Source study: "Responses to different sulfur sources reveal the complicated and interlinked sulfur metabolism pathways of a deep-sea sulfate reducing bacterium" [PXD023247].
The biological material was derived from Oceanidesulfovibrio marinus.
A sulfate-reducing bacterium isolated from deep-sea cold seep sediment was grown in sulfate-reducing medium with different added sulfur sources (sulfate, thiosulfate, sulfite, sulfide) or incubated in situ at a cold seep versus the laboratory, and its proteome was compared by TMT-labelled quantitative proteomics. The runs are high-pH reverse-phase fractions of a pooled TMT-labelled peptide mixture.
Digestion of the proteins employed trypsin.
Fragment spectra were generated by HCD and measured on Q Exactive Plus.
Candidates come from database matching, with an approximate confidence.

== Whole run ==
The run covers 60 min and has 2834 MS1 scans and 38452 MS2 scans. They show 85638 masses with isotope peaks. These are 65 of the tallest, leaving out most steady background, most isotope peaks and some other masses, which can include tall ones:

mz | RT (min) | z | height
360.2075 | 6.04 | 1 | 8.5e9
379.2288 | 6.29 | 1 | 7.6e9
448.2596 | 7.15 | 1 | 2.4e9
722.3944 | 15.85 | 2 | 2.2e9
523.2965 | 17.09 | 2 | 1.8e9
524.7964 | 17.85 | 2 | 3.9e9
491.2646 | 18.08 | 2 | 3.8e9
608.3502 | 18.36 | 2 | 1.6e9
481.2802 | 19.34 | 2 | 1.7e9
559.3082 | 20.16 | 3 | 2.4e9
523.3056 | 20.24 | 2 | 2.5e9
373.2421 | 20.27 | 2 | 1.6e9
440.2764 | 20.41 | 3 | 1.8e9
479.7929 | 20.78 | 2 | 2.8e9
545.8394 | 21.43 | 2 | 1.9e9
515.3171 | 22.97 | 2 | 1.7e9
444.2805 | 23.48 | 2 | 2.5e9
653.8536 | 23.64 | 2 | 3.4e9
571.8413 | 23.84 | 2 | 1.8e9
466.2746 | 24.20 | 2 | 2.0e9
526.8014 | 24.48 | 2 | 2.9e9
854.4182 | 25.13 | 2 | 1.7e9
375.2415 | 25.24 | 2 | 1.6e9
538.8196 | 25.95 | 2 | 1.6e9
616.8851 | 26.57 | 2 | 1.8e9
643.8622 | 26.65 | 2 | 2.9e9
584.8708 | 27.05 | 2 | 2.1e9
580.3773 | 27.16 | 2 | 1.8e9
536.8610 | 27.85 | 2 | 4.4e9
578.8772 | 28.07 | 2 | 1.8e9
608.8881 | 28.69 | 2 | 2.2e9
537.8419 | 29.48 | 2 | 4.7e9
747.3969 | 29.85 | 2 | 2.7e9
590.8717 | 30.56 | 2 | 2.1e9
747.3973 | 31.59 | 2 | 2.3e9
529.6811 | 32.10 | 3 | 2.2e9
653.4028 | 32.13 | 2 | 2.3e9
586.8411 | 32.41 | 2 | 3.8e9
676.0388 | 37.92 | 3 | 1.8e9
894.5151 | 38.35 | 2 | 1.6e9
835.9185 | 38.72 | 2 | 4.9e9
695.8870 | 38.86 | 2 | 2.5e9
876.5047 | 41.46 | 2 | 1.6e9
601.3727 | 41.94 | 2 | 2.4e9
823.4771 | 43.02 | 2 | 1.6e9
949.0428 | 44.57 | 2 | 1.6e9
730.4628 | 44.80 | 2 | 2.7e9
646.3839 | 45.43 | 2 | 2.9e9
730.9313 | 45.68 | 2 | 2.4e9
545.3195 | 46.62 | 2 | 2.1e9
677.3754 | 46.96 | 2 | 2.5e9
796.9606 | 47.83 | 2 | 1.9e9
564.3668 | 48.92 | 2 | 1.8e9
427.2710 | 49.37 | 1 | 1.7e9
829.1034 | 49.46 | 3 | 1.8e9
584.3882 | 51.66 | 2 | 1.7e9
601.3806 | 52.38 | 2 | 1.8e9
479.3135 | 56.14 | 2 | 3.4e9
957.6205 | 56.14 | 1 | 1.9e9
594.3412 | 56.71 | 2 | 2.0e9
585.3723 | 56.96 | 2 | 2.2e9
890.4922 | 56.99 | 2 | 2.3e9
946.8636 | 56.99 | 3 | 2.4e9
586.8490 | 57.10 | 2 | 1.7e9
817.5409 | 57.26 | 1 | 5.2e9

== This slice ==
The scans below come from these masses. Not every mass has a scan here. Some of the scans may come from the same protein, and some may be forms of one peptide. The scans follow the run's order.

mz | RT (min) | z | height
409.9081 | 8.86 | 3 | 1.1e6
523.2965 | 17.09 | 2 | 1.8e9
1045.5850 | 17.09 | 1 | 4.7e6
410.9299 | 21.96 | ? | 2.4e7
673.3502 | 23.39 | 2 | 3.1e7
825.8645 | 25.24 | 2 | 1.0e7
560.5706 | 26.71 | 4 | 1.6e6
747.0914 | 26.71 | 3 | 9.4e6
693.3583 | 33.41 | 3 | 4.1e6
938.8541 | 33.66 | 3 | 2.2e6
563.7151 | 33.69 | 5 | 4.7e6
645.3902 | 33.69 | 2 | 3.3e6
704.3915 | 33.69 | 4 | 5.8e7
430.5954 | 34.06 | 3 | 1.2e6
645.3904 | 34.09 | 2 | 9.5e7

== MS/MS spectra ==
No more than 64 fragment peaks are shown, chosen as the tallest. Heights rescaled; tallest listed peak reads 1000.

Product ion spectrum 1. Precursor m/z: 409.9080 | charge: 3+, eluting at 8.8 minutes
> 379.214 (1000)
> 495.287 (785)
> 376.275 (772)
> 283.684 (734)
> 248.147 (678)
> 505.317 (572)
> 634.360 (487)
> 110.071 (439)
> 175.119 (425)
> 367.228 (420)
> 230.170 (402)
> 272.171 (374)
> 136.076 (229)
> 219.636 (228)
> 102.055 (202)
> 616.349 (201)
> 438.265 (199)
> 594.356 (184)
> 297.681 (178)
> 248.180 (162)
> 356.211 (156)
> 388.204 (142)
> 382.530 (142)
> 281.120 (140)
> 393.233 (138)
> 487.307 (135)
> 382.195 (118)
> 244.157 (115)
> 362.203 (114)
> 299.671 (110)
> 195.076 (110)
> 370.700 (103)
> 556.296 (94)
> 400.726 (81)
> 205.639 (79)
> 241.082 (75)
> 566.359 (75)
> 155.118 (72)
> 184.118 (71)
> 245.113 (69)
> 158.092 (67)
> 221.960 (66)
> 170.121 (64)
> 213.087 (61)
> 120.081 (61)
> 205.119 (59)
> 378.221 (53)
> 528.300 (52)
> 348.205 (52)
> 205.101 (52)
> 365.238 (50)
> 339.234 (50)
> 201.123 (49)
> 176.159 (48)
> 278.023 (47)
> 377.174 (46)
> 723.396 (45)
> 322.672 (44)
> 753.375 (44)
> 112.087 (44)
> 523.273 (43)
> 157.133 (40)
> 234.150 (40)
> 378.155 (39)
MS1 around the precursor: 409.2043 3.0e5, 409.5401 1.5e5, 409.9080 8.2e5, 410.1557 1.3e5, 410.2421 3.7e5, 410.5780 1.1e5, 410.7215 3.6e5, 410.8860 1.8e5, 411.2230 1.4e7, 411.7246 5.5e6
Call: (+229.16)-HAGVEEK(+229.16)
Reliability: 99%
Could also be: nothing close
Source protein: NADH-quinone oxidoreductase subunit I (nuoI, A0A6P1ZHE7)
Matched peaks: y_1 (376.28), y_2 (505.32), y_3 (634.36), b_1 (367.23), b_1^2+ (184.12), b_2 (438.27), b_2^2+ (219.64), b_3 (495.29), b_3^2+ (248.15), b_4 (594.36), b_4^2+ (297.68), b_5 (723.40), b_5^2+ (362.20), y_2-18 (487.31), y_2-18^2+ (244.16), y_3-18 (616.35), a_1 (339.23), a_4 (566.36), immonium E (102.06), immonium H (110.07), cleaved tag (230.17)

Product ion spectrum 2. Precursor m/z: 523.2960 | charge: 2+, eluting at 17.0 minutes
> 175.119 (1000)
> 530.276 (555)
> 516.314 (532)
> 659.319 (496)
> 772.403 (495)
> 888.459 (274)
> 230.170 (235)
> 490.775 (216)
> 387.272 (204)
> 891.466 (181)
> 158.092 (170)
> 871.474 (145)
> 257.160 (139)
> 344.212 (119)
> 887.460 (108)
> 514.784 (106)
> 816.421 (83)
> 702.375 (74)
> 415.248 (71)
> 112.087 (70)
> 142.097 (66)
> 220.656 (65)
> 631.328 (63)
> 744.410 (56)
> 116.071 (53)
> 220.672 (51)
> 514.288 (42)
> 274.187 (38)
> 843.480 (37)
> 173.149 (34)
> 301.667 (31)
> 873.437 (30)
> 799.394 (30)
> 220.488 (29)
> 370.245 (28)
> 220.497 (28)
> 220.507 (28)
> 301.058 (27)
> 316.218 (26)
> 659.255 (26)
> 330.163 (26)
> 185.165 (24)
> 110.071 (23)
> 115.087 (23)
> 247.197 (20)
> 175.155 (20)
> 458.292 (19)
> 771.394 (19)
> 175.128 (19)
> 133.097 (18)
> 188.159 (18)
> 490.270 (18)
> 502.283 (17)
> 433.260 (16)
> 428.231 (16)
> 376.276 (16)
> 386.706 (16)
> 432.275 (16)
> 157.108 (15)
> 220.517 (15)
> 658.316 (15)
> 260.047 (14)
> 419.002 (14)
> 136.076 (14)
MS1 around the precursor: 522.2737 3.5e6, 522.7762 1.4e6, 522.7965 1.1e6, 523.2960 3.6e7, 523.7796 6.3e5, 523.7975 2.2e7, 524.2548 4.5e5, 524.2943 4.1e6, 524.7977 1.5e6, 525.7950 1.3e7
Call: (+229.16)-NADELVR
Reliability: 99%
Could also be: nothing close
Source protein: Alkyl hydroperoxide reductase C (DQK91_12665, A0A6P1ZEE0)
Matched peaks: y_1 (175.12), y_2 (274.19), y_3 (387.27), y_4 (516.31), y_6 (702.38), b_1 (344.21), b_2 (415.25), b_3 (530.28), b_4 (659.32), b_5 (772.40), b_6 (871.47), y_1-18 (157.11), y_1-17 (158.09), y_2-17 (257.16), y_3-17 (370.25), a_1 (316.22), a_3 (502.28), a_4 (631.33), a_5 (744.41), a_6 (843.48), p-18^2+ (514.29), p-17^2+ (514.78), immonium R-17 (112.09), cleaved tag (230.17)

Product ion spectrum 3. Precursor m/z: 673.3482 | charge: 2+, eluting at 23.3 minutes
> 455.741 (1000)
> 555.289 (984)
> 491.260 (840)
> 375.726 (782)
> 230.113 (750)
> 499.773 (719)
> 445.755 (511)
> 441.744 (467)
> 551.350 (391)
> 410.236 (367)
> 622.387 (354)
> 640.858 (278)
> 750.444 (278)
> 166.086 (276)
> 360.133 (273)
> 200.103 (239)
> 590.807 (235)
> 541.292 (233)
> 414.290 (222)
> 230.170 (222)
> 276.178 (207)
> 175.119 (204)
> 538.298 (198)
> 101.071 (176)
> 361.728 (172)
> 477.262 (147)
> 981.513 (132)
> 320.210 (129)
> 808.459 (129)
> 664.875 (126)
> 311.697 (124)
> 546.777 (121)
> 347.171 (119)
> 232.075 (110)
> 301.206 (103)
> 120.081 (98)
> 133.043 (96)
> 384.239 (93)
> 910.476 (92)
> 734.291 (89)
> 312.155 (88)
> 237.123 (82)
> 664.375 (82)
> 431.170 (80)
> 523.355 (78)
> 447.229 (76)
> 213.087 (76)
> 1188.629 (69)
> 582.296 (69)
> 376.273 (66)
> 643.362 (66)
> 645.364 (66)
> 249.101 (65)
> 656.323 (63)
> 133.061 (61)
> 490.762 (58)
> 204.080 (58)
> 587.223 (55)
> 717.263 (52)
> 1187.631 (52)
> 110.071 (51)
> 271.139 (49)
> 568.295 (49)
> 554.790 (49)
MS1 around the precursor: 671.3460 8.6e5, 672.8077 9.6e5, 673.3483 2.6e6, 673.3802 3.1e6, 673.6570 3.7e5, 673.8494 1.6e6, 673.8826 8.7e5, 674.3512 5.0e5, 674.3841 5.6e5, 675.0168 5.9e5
Call: (+229.16)-ALHAQC(+57.02)AQAF
Reliability: 99%
Could also be: nothing close
Source protein: PAS domain S-box-containing protein (DQK91_01875, A0A6P1ZN25)
Matched peaks: y_1 (166.09), y_2 (237.12), b_1 (301.21), b_2 (414.29), b_3 (551.35), b_4 (622.39), b_5 (750.44), b_5^2+ (375.73), b_6 (910.48), b_6^2+ (455.74), b_7 (981.51), b_7^2+ (491.26), b_8^2+ (555.29), b_9^2+ (590.81), y_3-18 (347.17), b_6-17^2+ (447.23), b_8-17^2+ (546.78), b_9-17^2+ (582.30), a_3 (523.36), int(AQ) (200.10), int(C(+57.02)A-28) (204.08), int(C(+57.02)A) (232.08), int(AQA) (271.14), int(AQC(+57.02)) (360.13), int(AQC(+57.02)A) (431.17), immonium Q (101.07), immonium H (110.07), immonium F (120.08), immonium C(cam) (133.04), cleaved tag (230.17)

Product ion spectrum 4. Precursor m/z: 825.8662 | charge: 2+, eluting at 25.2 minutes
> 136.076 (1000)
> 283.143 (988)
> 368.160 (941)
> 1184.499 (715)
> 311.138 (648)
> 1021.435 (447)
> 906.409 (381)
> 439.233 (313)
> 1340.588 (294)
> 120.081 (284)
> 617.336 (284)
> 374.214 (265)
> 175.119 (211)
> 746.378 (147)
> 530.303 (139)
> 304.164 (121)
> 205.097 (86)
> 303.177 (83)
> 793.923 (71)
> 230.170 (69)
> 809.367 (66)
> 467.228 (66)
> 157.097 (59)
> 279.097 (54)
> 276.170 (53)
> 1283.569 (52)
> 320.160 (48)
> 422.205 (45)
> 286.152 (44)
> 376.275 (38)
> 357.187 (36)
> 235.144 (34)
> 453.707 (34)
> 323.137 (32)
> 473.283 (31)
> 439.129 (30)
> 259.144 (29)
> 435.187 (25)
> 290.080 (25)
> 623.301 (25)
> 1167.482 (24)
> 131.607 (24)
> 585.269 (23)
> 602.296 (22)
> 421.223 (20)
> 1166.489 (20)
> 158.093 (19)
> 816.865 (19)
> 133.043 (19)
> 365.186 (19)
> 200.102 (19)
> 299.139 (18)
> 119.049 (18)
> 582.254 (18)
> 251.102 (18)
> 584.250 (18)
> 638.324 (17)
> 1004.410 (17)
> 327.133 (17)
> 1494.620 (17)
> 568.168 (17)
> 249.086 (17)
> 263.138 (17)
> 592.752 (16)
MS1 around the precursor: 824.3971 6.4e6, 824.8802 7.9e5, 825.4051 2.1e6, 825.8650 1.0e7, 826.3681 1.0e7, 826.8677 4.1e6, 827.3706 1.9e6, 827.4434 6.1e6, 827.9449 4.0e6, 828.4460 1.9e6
Call: YFGVYDC(+57.02)ESGVAQR
Reliability: 99%
Could also be: nothing close
Source protein: Alkyl hydroperoxide reductase C (DQK91_12665, A0A6P1ZEE0)
Matched peaks: y_1 (175.12), y_2 (303.18), y_3 (374.21), y_4 (473.28), y_5 (530.30), y_6 (617.34), y_7 (746.38), y_8 (906.41), y_8^2+ (453.71), y_9 (1021.44), y_10 (1184.50), y_10^2+ (592.75), y_11 (1283.57), y_12 (1340.59), b_2 (311.14), b_3 (368.16), b_4 (467.23), y_1-17 (158.09), y_2-17 (286.15), y_3-17 (357.19), y_9-17 (1004.41), y_10-18 (1166.49), a_2 (283.14), a_4 (439.23), p-18^2+ (816.87), int(GV) (157.10), int(AQ) (200.10), int(FG) (205.10), int(VY-28) (235.14), int(YD-28) (251.10), int(VY) (263.14), int(YD) (279.10), int(C(+57.02)E) (290.08), int(FGV) (304.16), int(GVY) (320.16), int(GVYD) (435.19), int(YDC(+57.02)) (439.13), int(YDC(+57.02)E) (568.17), immonium F (120.08), immonium C(cam) (133.04), immonium Y (136.08), y_10-18 isotope (1167.48)

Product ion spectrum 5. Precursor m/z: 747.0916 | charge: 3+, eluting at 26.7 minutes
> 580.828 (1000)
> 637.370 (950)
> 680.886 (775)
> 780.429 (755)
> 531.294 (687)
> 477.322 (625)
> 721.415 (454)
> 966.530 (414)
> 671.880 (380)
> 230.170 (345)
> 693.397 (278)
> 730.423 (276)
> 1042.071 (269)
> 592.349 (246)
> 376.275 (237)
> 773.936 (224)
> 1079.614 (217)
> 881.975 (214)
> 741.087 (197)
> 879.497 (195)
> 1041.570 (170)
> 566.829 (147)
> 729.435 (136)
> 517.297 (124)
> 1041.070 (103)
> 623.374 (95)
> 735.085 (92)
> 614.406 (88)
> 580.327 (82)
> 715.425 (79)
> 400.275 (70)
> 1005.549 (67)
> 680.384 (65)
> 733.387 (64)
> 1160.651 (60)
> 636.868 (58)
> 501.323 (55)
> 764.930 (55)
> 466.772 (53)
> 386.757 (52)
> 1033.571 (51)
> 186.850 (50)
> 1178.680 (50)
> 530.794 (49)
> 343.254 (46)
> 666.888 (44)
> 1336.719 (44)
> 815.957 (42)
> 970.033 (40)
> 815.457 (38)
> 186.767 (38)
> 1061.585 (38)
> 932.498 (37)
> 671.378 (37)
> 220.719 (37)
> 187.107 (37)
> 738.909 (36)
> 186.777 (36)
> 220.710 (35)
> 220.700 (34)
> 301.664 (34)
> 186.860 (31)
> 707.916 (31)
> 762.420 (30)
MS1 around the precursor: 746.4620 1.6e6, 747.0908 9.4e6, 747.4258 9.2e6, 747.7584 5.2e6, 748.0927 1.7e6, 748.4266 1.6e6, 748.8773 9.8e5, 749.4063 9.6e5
Call: (+229.16)-AK(+229.16)NC(+57.02)EVLSVSTDTK(+229.16)
Reliability: 99%
Could also be: nothing close
Source protein: Alkyl hydroperoxide reductase C (DQK91_12665, A0A6P1ZEE0)
Matched peaks: y_1 (376.28), y_2 (477.32), y_3 (592.35), y_4 (693.40), y_5 (780.43), y_6 (879.50), y_7 (966.53), y_8 (1079.61), y_9 (1178.68), y_13^2+ (970.03), b_3^2+ (386.76), b_4^2+ (466.77), b_5 (1061.59), b_5^2+ (531.29), b_6 (1160.65), b_6^2+ (580.83), b_7^2+ (637.37), b_8^2+ (680.89), b_9^2+ (730.42), b_10^2+ (773.94), b_12^2+ (881.98), b_13^2+ (932.50), y_5-18 (762.42), b_8-18^2+ (671.88), b_9-18^2+ (721.42), b_10-18^2+ (764.93), b_11-18^2+ (815.46), p-18^3+ (741.09), int(SV) (187.11), cleaved tag (230.17), b_11-18^2+ isotope (815.96)

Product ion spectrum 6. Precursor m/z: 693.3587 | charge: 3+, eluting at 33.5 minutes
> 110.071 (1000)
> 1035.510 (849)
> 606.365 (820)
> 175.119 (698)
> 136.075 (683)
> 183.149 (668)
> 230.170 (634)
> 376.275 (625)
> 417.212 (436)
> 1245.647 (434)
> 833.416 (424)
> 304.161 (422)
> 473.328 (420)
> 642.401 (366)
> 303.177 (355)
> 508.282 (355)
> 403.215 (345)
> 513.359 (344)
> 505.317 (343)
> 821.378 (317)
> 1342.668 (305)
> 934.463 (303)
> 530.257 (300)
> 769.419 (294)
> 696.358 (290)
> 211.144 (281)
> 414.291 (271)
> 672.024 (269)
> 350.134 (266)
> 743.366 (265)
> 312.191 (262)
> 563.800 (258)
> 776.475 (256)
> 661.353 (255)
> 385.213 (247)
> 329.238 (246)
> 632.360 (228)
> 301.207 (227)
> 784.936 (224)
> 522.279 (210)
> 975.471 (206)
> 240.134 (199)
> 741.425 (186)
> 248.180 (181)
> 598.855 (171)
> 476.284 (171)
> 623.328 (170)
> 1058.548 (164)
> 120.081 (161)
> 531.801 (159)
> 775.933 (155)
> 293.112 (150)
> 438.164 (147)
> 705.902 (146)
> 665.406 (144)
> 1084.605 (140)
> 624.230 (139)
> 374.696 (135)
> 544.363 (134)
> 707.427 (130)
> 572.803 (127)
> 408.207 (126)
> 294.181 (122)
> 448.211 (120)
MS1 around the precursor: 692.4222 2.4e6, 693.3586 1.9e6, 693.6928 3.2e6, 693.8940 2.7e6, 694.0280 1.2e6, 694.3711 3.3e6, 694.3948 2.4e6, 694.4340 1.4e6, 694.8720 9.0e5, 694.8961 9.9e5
Call: (+229.16)-AM(+15.99)FTHPITIQYPEER
Reliability: 99%
Could also be: nothing close
Source protein: NADH-quinone oxidoreductase subunit I (nuoI, A0A6P1ZHE7)
Matched peaks: y_1 (175.12), y_2 (304.16), y_4 (530.26), y_6 (821.38), y_7 (934.46), y_8 (1035.51), y_10 (1245.65), y_10^2+ (623.33), b_1 (301.21), b_4 (696.36), b_5 (833.42), b_5^2+ (417.21), b_7^2+ (522.28), b_8^2+ (572.80), b_4-64 (632.36), b_5-64 (769.42), b_5-18^2+ (408.21), b_8-18^2+ (563.80), p-64^3+ (672.02), int(PIT-18) (294.18), int(PIT) (312.19), immonium H (110.07), immonium F (120.08), immonium Y (136.08), cleaved tag (230.17)
Probable co-eluting peptide: (+229.16)-VLAEAIEEQR/2 at m/z 693.89, with y_2 (303.18), b_3 (513.36), b_4 (642.40), y_9 (1058.55), b_8 (1084.61)

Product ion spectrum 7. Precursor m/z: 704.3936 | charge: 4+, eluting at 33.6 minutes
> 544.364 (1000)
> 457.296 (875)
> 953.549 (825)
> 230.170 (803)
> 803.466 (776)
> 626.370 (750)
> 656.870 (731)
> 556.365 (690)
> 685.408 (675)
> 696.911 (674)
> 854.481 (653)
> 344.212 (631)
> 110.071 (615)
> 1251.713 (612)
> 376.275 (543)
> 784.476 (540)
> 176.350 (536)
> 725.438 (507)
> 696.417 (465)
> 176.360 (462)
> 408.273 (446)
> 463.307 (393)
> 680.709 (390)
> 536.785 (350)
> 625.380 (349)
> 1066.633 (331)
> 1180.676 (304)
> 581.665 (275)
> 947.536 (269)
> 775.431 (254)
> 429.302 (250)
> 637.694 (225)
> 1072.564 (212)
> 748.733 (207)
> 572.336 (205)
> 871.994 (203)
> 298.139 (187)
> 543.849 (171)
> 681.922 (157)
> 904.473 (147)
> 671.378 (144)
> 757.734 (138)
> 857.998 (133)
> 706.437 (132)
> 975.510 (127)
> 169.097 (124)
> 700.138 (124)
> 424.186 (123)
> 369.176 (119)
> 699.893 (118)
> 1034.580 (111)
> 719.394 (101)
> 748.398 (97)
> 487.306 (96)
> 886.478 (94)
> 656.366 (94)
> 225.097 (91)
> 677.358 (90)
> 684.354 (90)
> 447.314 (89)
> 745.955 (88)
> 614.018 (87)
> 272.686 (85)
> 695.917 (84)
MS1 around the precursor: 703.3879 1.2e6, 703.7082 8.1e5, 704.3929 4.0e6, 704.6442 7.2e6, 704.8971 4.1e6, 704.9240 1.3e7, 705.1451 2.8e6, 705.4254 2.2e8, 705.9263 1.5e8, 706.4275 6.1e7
Call: (+229.16)-K(+229.16)LDASIYLQDHPAEAC(+57.02)PAK(+229.16)
Reliability: 99%
Could also be: nothing close
Source protein: Alkyl hydroperoxide reductase C (DQK91_12665, A0A6P1ZEE0)
Matched peaks: y_1 (376.28), y_2 (447.31), y_3 (544.36), y_3^2+ (272.69), y_5 (775.43), y_6 (904.47), y_7 (975.51), y_8 (1072.56), y_8^2+ (536.79), b_3^2+ (408.27), b_5^2+ (487.31), b_6^2+ (543.85), b_7^2+ (625.38), b_8^2+ (681.92), b_9^2+ (745.96), b_10^2+ (803.47), b_11^2+ (871.99), b_11^3+ (581.67), b_12^3+ (614.02), b_13^3+ (637.69), b_14^3+ (680.71), b_16^3+ (757.73), y_2-18 (429.30), p-18^4+ (699.89), p-17^4+ (700.14), int(PAE) (298.14), int(PAEA) (369.18), immonium H (110.07), cleaved tag (230.17)

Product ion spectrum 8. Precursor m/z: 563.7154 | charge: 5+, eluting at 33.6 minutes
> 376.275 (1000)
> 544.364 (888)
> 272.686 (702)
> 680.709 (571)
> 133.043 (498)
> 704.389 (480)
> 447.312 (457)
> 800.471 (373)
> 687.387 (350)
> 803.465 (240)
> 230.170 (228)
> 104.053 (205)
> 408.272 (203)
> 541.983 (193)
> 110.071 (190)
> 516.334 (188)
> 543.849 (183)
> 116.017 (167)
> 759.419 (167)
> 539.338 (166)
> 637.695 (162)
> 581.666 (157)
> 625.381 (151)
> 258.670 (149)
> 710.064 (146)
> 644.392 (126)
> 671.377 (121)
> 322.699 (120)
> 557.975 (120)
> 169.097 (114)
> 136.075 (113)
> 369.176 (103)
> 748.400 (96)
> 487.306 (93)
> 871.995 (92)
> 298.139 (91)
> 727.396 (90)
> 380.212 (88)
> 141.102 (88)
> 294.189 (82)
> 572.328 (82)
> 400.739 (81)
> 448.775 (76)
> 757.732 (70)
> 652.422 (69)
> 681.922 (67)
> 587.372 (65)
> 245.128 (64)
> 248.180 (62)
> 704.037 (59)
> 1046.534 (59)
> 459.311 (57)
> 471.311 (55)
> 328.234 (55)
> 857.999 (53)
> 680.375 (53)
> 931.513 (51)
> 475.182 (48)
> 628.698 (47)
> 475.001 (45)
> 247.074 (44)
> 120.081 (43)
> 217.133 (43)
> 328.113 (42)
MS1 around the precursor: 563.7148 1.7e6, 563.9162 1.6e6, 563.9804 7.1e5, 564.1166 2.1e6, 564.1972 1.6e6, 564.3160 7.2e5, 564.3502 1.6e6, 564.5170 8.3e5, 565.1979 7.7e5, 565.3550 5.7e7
The same neutral mass as scan 7, in a different charge state and at about the same time. Shared peaks include that scan's b_11^3+, b_13^3+, b_14^3+, b_16^3+, y_1, y_2, y_3 and y_3^2+.
Call: (+229.16)-K(+229.16)LDASIYLQDHPAEAC(+57.02)PAK(+229.16)
Reliability: 99%
Could also be: nothing close
Source protein: Alkyl hydroperoxide reductase C (DQK91_12665, A0A6P1ZEE0)
Matched peaks: y_1 (376.28), y_2 (447.31), y_3 (544.36), y_3^2+ (272.69), y_4 (704.39), b_3^2+ (408.27), b_5^2+ (487.31), b_6^2+ (543.85), b_7^2+ (625.38), b_8^2+ (681.92), b_10^2+ (803.47), b_11^2+ (872.00), b_11^3+ (581.67), b_13^3+ (637.70), b_14^3+ (680.71), b_16^3+ (757.73), int(PA-28) (141.10), int(PA) (169.10), int(PAE) (298.14), int(PAEA) (369.18), immonium H (110.07), immonium C(cam) (133.04), immonium Y (136.08), cleaved tag (230.17)

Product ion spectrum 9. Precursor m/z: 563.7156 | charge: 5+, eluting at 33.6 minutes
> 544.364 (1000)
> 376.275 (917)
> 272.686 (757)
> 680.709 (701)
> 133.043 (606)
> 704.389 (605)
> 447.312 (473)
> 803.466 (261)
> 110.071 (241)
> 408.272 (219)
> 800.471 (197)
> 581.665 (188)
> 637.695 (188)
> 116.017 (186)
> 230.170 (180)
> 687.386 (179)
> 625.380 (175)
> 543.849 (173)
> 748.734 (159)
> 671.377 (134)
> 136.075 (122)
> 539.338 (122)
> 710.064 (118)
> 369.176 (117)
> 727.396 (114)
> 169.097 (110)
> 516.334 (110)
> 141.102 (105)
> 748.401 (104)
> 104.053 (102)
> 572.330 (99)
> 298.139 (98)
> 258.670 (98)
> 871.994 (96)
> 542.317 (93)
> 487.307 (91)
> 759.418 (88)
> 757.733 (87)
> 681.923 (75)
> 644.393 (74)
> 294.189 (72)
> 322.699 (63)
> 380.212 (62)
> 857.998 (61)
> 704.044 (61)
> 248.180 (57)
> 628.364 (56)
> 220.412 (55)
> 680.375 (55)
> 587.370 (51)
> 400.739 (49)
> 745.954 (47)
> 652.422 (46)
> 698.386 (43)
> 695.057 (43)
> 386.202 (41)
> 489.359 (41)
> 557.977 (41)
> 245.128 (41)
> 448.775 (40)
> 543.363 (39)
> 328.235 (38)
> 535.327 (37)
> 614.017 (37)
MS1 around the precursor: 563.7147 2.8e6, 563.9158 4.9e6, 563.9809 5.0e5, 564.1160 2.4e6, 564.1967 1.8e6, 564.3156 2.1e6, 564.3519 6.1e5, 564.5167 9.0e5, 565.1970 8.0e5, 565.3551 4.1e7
Same precursor as scan 8 and at about the same time. Recurring here: scan 8's b_13^3+, b_14^3+, b_16^3+, y_1, y_2, y_3, y_3^2+ and y_4.
Call: (+229.16)-K(+229.16)LDASIYLQDHPAEAC(+57.02)PAK(+229.16)
Reliability: 99%
Could also be: nothing close
Source protein: Alkyl hydroperoxide reductase C (DQK91_12665, A0A6P1ZEE0)
Matched peaks: y_1 (376.28), y_2 (447.31), y_3 (544.36), y_3^2+ (272.69), y_4 (704.39), b_3^2+ (408.27), b_5^2+ (487.31), b_6^2+ (543.85), b_7^2+ (625.38), b_8^2+ (681.92), b_9^2+ (745.95), b_10^2+ (803.47), b_11^2+ (871.99), b_11^3+ (581.67), b_12^3+ (614.02), b_13^3+ (637.70), b_14^3+ (680.71), b_16^3+ (757.73), int(PA-28) (141.10), int(PA) (169.10), int(PAE) (298.14), int(PAEA) (369.18), immonium H (110.07), immonium C(cam) (133.04), immonium Y (136.08), cleaved tag (230.17)

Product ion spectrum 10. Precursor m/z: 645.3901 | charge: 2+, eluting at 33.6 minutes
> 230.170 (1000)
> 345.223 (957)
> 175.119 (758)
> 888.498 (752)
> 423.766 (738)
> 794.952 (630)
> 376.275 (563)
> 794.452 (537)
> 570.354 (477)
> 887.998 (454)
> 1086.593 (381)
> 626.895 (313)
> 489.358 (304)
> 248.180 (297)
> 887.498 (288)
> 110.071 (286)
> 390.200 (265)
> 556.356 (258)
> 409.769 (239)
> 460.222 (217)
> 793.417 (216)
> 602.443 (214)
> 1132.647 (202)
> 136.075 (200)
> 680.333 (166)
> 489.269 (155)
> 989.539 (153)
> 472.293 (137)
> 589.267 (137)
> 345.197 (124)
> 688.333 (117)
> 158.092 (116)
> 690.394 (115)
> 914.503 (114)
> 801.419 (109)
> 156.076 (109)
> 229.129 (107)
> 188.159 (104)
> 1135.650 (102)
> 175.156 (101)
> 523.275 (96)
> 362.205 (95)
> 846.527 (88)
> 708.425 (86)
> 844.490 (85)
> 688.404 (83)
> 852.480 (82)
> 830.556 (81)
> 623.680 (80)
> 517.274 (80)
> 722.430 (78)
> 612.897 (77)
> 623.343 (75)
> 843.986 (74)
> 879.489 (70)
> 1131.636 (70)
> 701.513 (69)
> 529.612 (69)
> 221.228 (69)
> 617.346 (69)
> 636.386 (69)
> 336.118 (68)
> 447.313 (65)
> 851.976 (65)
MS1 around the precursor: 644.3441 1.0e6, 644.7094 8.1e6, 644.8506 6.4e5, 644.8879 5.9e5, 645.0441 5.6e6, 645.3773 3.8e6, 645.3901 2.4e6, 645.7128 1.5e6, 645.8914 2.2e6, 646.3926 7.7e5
Call: (+229.16)-N(+0.98)DEVLLK(+229.16)
Reliability: 85%
Could also be: nothing close
Source protein: Alkyl hydroperoxide reductase C (DQK91_12665, A0A6P1ZEE0)
Matched peaks: y_1 (376.28), y_2 (489.36), y_3 (602.44), y_4 (701.51), y_5 (830.56), b_1 (345.20), b_2 (460.22), b_3 (589.27), b_4 (688.33), b_5 (801.42), b_6 (914.50), p-18^2+ (636.39), cleaved tag (230.17)

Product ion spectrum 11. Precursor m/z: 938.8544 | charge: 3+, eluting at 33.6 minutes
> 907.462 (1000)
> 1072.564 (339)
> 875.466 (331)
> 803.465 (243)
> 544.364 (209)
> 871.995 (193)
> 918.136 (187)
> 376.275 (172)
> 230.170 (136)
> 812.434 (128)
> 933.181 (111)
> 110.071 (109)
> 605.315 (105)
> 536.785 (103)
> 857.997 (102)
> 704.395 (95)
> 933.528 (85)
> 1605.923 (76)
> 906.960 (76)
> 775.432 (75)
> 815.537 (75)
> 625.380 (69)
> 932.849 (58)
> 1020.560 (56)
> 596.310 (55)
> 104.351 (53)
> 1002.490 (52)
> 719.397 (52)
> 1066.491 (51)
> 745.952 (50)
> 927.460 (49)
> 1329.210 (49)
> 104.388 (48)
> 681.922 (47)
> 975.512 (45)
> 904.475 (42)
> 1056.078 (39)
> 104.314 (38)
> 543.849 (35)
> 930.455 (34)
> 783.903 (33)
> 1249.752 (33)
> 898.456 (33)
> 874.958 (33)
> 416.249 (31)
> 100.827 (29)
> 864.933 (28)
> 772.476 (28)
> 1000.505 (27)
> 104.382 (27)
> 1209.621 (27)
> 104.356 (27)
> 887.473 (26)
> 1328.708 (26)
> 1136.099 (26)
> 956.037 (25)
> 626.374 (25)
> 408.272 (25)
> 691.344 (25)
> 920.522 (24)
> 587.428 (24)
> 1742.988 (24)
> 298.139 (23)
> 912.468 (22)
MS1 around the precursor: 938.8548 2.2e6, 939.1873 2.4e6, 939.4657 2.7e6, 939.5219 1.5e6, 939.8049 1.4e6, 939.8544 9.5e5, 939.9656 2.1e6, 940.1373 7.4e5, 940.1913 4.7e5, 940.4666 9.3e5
Same neutral mass as scan 9, at another charge and at about the same time. Shared peaks include that scan's b_7^2+, b_8^2+, b_9^2+, b_10^2+, b_11^2+, y_1, y_3 and y_4.
Call: (+229.16)-K(+229.16)LDASIYLQDHPAEAC(+57.02)PAK(+229.16)
Reliability: 99%
Could also be: nothing close
Source protein: Alkyl hydroperoxide reductase C (DQK91_12665, A0A6P1ZEE0)
Matched peaks: y_1 (376.28), y_3 (544.36), y_4 (704.40), y_5 (775.43), y_6 (904.48), y_7 (975.51), y_8 (1072.56), y_8^2+ (536.79), y_9 (1209.62), y_9^2+ (605.32), y_13^2+ (864.93), y_16^2+ (1000.51), b_1 (587.43), b_3 (815.54), b_3^2+ (408.27), b_6^2+ (543.85), b_7 (1249.75), b_7^2+ (625.38), b_8^2+ (681.92), b_9^2+ (745.95), b_10 (1605.92), b_10^2+ (803.47), b_11 (1742.99), b_11^2+ (872.00), b_12^2+ (920.52), b_13^2+ (956.04), b_14^2+ (1020.56), b_15^2+ (1056.08), b_16^2+ (1136.10), y_9-18^2+ (596.31), y_14-18^2+ (912.47), p-18^3+ (932.85), p-17^3+ (933.18), int(PAE) (298.14), immonium H (110.07), cleaved tag (230.17)

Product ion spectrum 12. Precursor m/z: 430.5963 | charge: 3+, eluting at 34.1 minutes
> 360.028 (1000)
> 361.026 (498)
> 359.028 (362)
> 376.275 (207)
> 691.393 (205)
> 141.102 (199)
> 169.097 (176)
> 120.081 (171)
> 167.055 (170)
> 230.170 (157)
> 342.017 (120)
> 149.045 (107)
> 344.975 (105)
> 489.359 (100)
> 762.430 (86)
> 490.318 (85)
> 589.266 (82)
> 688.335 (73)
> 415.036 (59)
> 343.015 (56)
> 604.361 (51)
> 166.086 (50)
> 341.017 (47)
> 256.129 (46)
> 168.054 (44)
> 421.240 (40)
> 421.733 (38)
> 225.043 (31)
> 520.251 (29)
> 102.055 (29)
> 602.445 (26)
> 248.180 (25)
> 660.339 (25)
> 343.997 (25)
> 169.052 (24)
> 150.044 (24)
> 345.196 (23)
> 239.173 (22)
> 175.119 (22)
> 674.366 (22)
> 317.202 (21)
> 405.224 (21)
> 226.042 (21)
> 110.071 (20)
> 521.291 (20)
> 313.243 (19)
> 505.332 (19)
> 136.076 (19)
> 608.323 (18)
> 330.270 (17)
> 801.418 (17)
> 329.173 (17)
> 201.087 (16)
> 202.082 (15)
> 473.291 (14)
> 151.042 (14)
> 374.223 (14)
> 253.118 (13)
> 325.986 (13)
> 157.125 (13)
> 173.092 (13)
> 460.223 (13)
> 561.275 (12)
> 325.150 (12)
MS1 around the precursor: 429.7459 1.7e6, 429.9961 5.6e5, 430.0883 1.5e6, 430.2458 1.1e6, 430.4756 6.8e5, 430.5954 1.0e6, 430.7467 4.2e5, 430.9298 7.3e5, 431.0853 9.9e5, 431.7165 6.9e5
The same neutral mass as scan 10, at another charge and at about the same time. The peaks in common include scan 10's b_1, b_2, b_3, b_4, b_5, y_1, y_2 and y_3.
Call: (+229.16)-N(+0.98)DEVLLK(+229.16)
Reliability: 85%
Could also be: nothing close
Source protein: Alkyl hydroperoxide reductase C (DQK91_12665, A0A6P1ZEE0)
Matched peaks: y_1 (376.28), y_2 (489.36), y_3 (602.45), y_6^2+ (473.29), b_1 (345.20), b_2 (460.22), b_3 (589.27), b_4 (688.34), b_5 (801.42), a_1 (317.20), a_3 (561.28), a_4 (660.34), immonium E (102.06), cleaved tag (230.17)

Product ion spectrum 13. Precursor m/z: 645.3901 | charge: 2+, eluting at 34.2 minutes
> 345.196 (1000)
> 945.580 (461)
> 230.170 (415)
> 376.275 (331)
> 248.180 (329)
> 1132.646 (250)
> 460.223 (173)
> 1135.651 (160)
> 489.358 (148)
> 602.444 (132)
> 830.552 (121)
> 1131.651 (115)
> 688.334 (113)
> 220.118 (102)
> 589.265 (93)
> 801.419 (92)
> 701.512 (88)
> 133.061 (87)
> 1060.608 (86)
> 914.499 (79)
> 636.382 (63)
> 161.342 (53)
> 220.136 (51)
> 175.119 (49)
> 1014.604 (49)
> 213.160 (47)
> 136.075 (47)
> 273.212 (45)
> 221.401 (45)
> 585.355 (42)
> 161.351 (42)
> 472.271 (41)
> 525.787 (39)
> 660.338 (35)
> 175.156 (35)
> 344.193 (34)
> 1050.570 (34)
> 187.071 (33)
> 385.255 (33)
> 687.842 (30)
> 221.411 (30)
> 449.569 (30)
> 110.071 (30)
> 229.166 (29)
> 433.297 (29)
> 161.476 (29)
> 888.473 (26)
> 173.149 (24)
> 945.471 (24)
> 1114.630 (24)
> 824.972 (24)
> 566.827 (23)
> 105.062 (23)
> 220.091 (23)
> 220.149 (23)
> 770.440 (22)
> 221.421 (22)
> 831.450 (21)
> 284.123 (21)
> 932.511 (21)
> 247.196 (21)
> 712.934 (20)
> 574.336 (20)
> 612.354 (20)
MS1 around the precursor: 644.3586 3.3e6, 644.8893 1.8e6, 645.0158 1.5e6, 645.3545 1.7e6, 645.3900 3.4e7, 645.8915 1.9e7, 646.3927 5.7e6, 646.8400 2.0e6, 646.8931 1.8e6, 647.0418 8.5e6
Same precursor as scan 10. The peaks in common include that scan's b_4, b_5, b_6, y_1, y_2, y_3, y_4 and y_5.
Call: (+229.16)-N(+0.98)DEVLLK(+229.16)
Reliability: 99%
Could also be: nothing close
Source protein: Alkyl hydroperoxide reductase C (DQK91_12665, A0A6P1ZEE0)
Matched peaks: y_1 (376.28), y_2 (489.36), y_3 (602.44), y_4 (701.51), y_5 (830.55), y_6 (945.58), b_1 (345.20), b_2 (460.22), b_3 (589.27), b_4 (688.33), b_5 (801.42), b_6 (914.50), a_4 (660.34), p-18^2+ (636.38), int(VL) (213.16), cleaved tag (230.17)

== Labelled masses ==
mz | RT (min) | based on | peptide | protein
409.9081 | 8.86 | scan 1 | (+229.16)-HAGVEEK(+229.16) | nuoI
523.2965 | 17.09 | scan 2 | (+229.16)-NADELVR | Alkyl hydroperoxide reductase C (A0A6P1ZEE0)
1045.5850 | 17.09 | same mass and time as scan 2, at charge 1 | (+229.16)-NADELVR | Alkyl hydroperoxide reductase C (A0A6P1ZEE0)
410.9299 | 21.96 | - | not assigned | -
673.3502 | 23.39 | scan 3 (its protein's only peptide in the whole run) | (+229.16)-ALHAQC(+57.02)AQAF | PAS domain S-box-containing protein (A0A6P1ZN25) (rests on one peptide)
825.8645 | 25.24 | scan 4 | YFGVYDC(+57.02)ESGVAQR | Alkyl hydroperoxide reductase C (A0A6P1ZEE0)
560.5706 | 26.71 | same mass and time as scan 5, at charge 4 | (+229.16)-AK(+229.16)NC(+57.02)EVLSVSTDTK(+229.16) | Alkyl hydroperoxide reductase C (A0A6P1ZEE0)
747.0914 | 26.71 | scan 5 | (+229.16)-AK(+229.16)NC(+57.02)EVLSVSTDTK(+229.16) | Alkyl hydroperoxide reductase C (A0A6P1ZEE0)
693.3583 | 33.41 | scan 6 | (+229.16)-AM(+15.99)FTHPITIQYPEER | nuoI
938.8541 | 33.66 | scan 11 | (+229.16)-K(+229.16)LDASIYLQDHPAEAC(+57.02)PAK(+229.16) | Alkyl hydroperoxide reductase C (A0A6P1ZEE0)
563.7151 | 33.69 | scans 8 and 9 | (+229.16)-K(+229.16)LDASIYLQDHPAEAC(+57.02)PAK(+229.16) | Alkyl hydroperoxide reductase C (A0A6P1ZEE0)
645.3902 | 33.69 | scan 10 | (+229.16)-N(+0.98)DEVLLK(+229.16) | Alkyl hydroperoxide reductase C (A0A6P1ZEE0)
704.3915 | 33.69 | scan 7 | (+229.16)-K(+229.16)LDASIYLQDHPAEAC(+57.02)PAK(+229.16) | Alkyl hydroperoxide reductase C (A0A6P1ZEE0)
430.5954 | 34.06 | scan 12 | (+229.16)-N(+0.98)DEVLLK(+229.16) | Alkyl hydroperoxide reductase C (A0A6P1ZEE0)
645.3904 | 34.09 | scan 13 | (+229.16)-N(+0.98)DEVLLK(+229.16) | Alkyl hydroperoxide reductase C (A0A6P1ZEE0)

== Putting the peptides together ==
- Scans 1 and 6: 2 peptides of NADH-quinone oxidoreductase subunit I (nuoI, A0A6P1ZHE7). These scans cover residues 22-36 and 152-158 of its 178 residues.
- Scans 2, 4, 5, 7, 8, 9, 10, 11, 12 and 13: 5 peptides of Alkyl hydroperoxide reductase C (DQK91_12665, A0A6P1ZEE0). These scans cover residues 85-98, 106-112, 129-142 and 166-191 of its 214 residues.